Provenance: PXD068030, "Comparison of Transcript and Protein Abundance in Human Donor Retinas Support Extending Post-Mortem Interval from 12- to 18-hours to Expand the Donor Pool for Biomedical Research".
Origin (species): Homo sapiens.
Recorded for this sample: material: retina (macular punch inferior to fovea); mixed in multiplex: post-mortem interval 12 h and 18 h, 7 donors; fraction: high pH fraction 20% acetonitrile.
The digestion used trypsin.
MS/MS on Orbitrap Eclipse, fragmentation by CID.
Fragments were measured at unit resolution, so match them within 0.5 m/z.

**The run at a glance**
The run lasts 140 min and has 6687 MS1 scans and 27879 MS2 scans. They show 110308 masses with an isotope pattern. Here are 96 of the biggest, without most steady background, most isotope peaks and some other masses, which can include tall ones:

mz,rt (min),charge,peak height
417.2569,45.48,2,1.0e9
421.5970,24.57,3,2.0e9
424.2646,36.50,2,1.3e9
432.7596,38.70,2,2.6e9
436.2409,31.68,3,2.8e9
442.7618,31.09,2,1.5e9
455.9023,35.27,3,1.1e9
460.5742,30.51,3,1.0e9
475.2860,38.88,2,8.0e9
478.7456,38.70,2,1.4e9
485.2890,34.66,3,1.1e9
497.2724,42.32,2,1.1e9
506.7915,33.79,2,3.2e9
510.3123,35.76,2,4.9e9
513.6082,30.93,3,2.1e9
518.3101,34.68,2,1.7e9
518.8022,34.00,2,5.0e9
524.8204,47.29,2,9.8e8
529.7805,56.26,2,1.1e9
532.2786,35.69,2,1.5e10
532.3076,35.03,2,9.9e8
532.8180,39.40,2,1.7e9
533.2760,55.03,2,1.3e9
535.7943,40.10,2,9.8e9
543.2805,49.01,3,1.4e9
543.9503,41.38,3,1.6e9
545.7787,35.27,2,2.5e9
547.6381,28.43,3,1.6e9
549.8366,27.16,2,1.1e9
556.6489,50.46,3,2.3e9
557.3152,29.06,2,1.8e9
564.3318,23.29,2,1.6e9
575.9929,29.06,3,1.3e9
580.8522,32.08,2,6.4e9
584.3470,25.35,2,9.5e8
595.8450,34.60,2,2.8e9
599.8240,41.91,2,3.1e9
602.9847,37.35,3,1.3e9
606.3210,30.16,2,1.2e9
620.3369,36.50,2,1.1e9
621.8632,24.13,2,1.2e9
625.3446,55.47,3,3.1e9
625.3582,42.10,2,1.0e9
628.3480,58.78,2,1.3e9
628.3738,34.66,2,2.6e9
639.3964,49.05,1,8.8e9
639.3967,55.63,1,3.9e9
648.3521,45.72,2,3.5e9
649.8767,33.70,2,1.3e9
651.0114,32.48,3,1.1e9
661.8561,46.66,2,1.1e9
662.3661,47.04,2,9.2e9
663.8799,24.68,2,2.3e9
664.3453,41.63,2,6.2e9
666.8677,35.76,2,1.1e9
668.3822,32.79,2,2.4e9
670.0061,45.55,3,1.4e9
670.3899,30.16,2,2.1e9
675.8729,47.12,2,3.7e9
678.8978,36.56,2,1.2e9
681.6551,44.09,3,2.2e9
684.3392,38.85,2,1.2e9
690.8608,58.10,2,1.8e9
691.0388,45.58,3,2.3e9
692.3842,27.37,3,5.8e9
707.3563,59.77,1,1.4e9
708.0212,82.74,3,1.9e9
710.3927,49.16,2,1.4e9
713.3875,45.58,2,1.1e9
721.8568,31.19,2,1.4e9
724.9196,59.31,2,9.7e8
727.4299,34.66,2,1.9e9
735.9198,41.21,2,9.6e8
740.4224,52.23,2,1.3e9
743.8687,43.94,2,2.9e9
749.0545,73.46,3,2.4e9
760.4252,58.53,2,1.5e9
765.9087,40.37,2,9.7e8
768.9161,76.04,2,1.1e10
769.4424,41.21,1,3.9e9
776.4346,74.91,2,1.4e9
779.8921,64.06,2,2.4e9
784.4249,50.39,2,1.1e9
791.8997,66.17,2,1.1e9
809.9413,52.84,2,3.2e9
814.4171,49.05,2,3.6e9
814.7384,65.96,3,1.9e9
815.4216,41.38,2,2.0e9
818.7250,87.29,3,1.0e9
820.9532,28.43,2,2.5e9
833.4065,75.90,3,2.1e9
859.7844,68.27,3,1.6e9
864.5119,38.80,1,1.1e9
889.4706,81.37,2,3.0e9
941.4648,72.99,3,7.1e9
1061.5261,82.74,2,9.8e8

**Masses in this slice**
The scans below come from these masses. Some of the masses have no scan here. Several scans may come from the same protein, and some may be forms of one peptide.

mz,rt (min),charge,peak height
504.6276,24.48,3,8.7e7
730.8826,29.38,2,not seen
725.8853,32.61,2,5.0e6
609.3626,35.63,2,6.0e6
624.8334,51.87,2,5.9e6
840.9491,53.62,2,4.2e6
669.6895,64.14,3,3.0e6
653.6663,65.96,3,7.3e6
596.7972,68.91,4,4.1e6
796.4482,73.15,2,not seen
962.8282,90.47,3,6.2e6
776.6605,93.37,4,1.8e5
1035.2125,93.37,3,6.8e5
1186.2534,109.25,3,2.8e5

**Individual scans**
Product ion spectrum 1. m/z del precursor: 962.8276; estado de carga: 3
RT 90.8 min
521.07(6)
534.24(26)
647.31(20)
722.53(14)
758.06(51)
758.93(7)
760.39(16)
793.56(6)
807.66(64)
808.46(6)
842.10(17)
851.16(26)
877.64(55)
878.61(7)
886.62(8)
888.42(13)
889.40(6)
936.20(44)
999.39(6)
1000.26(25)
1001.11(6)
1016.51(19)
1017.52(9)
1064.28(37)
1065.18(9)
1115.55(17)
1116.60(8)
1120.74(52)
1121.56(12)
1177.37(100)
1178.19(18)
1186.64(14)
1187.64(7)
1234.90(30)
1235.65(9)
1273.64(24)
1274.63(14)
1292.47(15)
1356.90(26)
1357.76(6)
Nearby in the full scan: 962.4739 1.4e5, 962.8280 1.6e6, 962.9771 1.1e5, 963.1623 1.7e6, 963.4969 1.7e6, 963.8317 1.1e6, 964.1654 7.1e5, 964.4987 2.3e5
Possible identities: {"(+304.21)-IHSEVVEDTEAVSAVQQLLDDER": 0.99}
Fragment ions:
mz,ion
534.24,y4
647.31,y5
722.53,y13^2 or b10^2
758.06,b11^2
760.39,y6
807.66,b12^2
842.10,b13-18^2
851.16,b13^2
877.64,b14-18^2
888.42,y7
889.40,y7 isotope
936.20,b15^2
999.39,y8-17
1000.26,b16^2
1016.51,y8
1017.52,y8 isotope
1064.28,b17^2
1115.55,y9
1116.60,y9 isotope
1120.74,b18^2
1177.37,b19^2
1186.64,y10
1187.64,y10 isotope
1234.90,b20^2
1273.64,y11
1274.63,y11 isotope
1292.47,b21^2
1356.90,b22^2

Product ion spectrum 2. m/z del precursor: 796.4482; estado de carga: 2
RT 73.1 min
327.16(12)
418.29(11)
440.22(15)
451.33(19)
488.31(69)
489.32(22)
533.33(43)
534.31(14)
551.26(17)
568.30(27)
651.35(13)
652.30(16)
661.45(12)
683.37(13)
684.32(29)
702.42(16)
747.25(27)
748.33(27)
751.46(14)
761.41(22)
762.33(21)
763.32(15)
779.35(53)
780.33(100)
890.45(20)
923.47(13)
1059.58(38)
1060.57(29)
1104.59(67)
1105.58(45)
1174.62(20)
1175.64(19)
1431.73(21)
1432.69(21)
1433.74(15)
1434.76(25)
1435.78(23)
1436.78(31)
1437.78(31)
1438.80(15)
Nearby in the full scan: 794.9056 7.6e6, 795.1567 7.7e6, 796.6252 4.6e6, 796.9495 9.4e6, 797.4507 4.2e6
Possible identities: {"(+304.21)-LDVEEVDLSLR": 0.99}
Fragment ions:
mz,ion
418.29,b1
488.31,y4
489.32,y4 isotope
533.33,b2
534.31,b2 isotope
684.32,y6-18
702.42,y6
761.41,b4
890.45,b5
1059.58,y9
1060.57,y9 isotope
1104.59,b7
1105.58,b7 isotope
1174.62,y10

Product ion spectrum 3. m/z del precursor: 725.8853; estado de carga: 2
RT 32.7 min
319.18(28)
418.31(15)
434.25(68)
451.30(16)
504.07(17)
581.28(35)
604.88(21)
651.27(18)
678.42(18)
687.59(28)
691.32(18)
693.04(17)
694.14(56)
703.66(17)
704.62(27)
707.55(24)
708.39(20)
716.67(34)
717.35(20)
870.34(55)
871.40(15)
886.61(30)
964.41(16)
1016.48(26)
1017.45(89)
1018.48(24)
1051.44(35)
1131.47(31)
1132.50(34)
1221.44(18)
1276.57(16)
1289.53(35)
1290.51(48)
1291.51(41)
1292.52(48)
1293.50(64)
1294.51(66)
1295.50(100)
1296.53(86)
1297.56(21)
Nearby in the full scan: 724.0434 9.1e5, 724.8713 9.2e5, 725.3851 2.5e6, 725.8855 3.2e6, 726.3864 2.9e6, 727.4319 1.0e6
Possible identities: {"(+304.21)-EFPSQASPQR": 0.99}
Fragment ions:
mz,ion
434.25,b1
581.28,b2
678.42,b3
716.67,precursor-18^2
870.34,y8
871.40,y8 isotope
964.41,b6
1017.45,y9
1018.48,y9 isotope
1051.44,b7
1131.47,b8-17
1276.57,b9

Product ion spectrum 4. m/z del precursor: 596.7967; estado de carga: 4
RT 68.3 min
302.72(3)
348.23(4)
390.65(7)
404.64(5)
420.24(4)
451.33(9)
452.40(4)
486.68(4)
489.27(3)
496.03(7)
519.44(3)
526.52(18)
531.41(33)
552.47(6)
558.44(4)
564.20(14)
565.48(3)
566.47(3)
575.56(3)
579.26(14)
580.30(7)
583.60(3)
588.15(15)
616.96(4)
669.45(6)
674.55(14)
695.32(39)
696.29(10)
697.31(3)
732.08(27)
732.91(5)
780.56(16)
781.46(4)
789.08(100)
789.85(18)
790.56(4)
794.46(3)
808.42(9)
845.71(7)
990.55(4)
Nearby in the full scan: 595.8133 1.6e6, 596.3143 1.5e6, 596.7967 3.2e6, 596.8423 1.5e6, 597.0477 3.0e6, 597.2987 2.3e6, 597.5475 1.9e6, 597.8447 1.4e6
Possible identities: {"(+304.21)-DC(+57.02)DINDDEFLHLPAHLR": 0.99}
Fragment ions:
mz,ion
420.24,b1
526.52,y13^3
564.20,y14^3
616.96,y10^2
674.55,y11^2
695.32,b3
696.29,b3 isotope
732.08,y12^2
789.08,y13^2
808.42,b4
845.71,y14^2

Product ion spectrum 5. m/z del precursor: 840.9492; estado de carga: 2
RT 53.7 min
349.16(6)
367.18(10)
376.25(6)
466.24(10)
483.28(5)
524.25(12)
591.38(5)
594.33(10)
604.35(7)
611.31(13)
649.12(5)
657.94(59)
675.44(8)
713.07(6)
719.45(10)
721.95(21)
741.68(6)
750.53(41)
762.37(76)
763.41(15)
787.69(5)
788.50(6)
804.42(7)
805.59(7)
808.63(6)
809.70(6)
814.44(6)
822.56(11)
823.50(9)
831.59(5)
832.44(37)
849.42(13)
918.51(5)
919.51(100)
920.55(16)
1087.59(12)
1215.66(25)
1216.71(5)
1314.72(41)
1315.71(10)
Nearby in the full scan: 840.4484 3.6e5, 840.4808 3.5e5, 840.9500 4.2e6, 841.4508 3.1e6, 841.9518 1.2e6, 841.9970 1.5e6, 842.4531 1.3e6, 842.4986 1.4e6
Possible identities: {"(+304.21)-ATNQISPAQVQGY": 0.99}
Fragment ions:
mz,ion
349.16,y3-18
367.18,y3
376.25,b1
466.24,y4
591.38,b3
594.33,y5
719.45,b4
762.37,y7
763.41,y7 isotope
804.42,a5
814.44,b5-18
849.42,y8
919.51,b6
920.55,b6 isotope
1087.59,b8
1215.66,b9
1216.71,b9 isotope
1314.72,b10
1315.71,b10 isotope

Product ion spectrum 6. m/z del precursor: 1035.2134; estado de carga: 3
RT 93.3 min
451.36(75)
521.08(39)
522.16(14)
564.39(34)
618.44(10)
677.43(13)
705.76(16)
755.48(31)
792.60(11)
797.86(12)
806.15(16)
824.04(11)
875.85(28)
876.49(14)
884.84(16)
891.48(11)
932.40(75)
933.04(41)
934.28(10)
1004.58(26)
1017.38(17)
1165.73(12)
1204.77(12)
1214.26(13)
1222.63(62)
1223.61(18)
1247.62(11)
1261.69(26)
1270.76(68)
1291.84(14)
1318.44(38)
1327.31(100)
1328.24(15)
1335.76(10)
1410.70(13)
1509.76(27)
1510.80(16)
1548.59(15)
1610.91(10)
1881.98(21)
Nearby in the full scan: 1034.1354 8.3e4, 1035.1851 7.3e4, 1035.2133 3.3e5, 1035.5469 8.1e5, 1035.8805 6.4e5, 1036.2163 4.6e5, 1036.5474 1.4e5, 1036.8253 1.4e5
Possible identities: {"(+304.21)-AEISN(+0.98)AIDQYVTGTIGEDEDLIK(+304.21)": 0.90}
Fragment ions:
mz,ion
451.36,y1
564.39,y2
618.44,b3
677.43,y3 or a4
755.48,b11^2
792.60,y4
797.86,y12^2
806.15,b12^2
875.85,b14-18^2
884.84,b14^2
891.48,b6
932.40,b15-18^2
1004.58,b7
1165.73,y7
1214.26,b20^2
1222.63,y8
1223.61,y8 isotope
1247.62,b9
1261.69,b21-18^2
1270.76,b21^2
1318.44,b22-18^2
1327.31,b22^2
1335.76,y9
1410.70,b10
1509.76,b11
1510.80,b11 isotope
1610.91,b12
1881.98,b15

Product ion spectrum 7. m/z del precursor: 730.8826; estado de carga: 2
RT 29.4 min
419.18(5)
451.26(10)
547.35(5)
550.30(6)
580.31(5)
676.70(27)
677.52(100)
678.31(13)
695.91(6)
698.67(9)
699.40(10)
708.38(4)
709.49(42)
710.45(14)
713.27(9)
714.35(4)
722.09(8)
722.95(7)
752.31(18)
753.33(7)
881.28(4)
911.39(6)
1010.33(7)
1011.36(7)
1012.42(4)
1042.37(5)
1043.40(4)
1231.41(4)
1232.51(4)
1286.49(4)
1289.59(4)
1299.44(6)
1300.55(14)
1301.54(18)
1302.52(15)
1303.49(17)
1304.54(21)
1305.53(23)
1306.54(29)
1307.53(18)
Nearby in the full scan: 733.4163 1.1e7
Possible identities: {"(+304.21)-NMSDEEK(+304.21)": 0.99}
Fragment ions:
mz,ion
419.18,b1
451.26,y1
550.30,b2
580.31,y2
709.49,y3
710.45,y3 isotope
752.31,b4
753.33,b4 isotope
881.28,b5
911.39,y5
1010.33,b6
1042.37,y6
1043.40,y6 isotope

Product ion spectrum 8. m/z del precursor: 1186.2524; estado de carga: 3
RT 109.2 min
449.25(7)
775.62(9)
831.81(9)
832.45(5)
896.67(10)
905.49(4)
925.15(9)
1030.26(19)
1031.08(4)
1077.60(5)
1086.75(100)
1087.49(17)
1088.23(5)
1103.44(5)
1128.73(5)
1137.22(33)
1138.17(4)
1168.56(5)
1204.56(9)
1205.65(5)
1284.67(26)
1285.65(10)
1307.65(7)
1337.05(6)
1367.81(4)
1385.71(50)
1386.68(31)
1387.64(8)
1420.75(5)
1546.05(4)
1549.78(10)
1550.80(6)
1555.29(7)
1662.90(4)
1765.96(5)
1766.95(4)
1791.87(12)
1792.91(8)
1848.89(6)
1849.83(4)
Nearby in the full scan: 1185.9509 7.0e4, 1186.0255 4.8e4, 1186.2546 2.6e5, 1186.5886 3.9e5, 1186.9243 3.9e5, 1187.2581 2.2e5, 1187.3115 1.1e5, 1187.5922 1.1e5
Possible identities: {"(+304.21)-LDDQSEDEALELEGPLITPGSGSIYSSPGLY": 0.90}
Fragment ions:
mz,ion
449.25,y4
775.62,b11^2
831.81,b12^2
896.67,b13^2
925.15,b14^2
1030.26,b16^2
1077.60,b17-18^2
1086.75,b17^2
1137.22,b18^2
1284.67,y13
1285.65,y13 isotope
1307.65,b9
1367.81,y14-18
1385.71,y14
1386.68,y14 isotope
1420.75,b10
1549.78,b11
1550.80,b11 isotope
1662.90,b12
1765.96,y18
1766.95,y18 isotope
1791.87,b13
1792.91,b13 isotope
1848.89,b14
1849.83,b14 isotope

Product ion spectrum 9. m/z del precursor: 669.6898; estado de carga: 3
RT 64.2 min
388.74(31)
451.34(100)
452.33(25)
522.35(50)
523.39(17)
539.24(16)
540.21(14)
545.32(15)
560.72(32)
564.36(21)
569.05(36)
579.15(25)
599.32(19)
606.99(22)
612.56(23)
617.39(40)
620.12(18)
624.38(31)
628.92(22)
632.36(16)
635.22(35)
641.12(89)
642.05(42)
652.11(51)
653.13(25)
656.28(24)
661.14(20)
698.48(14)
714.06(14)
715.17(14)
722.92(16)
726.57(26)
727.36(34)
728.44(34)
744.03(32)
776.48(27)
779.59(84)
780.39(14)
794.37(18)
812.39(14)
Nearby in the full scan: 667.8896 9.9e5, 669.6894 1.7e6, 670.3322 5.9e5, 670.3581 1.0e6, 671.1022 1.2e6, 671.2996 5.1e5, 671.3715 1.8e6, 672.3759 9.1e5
Possible identities: {"(+42.01)-AAEATAVAGSGAVGGC(+57.02)LAK(+304.21)": 0.99}
Fragment ions:
mz,ion
451.34,y1
452.33,y1 isotope
522.35,y2
523.39,y2 isotope
539.24,b6-18
569.05,y9^2
606.99,b15^2
612.56,y10^2
617.39,y3-18
641.12,y11^2
656.28,b7
727.36,b8

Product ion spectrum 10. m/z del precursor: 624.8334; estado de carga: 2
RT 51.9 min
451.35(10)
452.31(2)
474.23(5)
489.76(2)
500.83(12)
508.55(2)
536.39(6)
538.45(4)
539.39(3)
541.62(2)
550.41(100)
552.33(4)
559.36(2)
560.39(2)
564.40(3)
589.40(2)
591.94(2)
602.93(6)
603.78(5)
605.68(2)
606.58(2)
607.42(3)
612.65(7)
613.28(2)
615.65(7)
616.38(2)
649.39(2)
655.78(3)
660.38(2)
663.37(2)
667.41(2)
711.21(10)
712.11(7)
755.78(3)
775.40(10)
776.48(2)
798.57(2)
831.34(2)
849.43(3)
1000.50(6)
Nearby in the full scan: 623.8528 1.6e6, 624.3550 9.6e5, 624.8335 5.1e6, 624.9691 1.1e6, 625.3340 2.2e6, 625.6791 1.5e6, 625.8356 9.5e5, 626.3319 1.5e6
Possible identities: {"(+304.21)-INQDPQVM": 0.75}
Fragment ions:
mz,ion
474.23,y4
660.38,b3
775.40,b4
776.48,b4 isotope
1000.50,b6

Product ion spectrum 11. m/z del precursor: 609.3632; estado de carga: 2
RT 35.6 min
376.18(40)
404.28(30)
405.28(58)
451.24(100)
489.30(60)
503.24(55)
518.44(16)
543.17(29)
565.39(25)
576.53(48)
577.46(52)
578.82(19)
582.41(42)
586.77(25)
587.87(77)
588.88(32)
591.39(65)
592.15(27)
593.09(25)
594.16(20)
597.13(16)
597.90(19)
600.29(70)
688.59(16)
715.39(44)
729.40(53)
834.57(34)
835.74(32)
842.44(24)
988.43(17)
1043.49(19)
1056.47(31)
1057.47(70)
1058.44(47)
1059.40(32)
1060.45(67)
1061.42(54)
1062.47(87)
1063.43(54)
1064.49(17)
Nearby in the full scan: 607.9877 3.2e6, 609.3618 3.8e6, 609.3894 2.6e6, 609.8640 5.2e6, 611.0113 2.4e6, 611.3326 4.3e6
Possible identities: {"(+304.21)-AIPESQIR": 0.95}
Fragment ions:
mz,ion
376.18,b1
489.30,b2
503.24,y4
600.29,precursor-18^2
715.39,b4
729.40,y6
842.44,y7
1043.49,b7

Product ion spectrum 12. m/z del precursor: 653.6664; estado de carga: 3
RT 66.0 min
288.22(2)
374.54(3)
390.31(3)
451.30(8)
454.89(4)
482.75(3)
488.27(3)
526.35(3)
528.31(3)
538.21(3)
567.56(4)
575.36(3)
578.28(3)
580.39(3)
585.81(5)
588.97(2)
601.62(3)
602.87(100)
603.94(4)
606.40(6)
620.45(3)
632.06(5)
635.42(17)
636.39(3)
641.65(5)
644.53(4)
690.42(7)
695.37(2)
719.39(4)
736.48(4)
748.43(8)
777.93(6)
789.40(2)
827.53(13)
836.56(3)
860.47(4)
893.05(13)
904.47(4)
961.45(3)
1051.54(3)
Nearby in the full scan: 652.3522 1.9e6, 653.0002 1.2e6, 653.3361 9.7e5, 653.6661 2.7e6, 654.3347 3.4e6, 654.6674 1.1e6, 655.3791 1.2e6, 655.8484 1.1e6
Possible identities: {"(+304.21)-SADAVC(+57.02)FDVDSTVIR": 0.90}
Fragment ions:
mz,ion
488.27,y4
526.35,y9^2
528.31,b7^2
575.36,y5
578.28,b3
585.81,b8^2
606.40,y10^2
635.42,b9^2
690.42,y6
736.48,b11^2
748.43,b5
789.40,y7
827.53,b13-18^2
836.56,b13^2
893.05,b14^2
904.47,y8
1051.54,y9

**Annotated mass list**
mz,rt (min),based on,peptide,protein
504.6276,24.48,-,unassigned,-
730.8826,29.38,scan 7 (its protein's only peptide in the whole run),(+304.21)-NMSDEEK(+304.21),TTC1 (rests on one peptide)
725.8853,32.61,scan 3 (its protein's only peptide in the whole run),(+304.21)-EFPSQASPQR,HERC3 (or a close relative) (rests on one peptide)
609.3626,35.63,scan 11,(+304.21)-AIPESQIR,GEMIN4
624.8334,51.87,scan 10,(+304.21)-INQDPQVM (uncertain),"PGM1, if the peptide is right"
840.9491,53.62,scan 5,(+304.21)-ATNQISPAQVQGY,BCS1L
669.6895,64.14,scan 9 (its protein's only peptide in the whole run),(+42.01)-AAEATAVAGSGAVGGC(+57.02)LAK(+304.21),CHKB (rests on one peptide)
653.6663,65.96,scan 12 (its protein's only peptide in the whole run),(+304.21)-SADAVC(+57.02)FDVDSTVIR,PSPH (rests on one peptide)
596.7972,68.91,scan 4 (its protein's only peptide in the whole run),(+304.21)-DC(+57.02)DINDDEFLHLPAHLR,TIMM29 (rests on one peptide)
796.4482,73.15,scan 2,(+304.21)-LDVEEVDLSLR,GEMIN4
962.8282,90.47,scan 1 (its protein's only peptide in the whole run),(+304.21)-IHSEVVEDTEAVSAVQQLLDDER,SDSL (rests on one peptide)
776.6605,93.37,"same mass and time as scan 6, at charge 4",(+304.21)-AEISN(+0.98)AIDQYVTGTIGEDEDLIK(+304.21),ATIC
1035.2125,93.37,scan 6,(+304.21)-AEISN(+0.98)AIDQYVTGTIGEDEDLIK(+304.21),ATIC
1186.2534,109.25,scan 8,(+304.21)-LDDQSEDEALELEGPLITPGSGSIYSSPGLY,FERMT2

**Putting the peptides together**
- Scans 2 and 11: 2 peptides of Gem-associated protein 4 (GEMIN4, P57678). These scans cover residues 470-477 and 662-672 of its 1058 residues.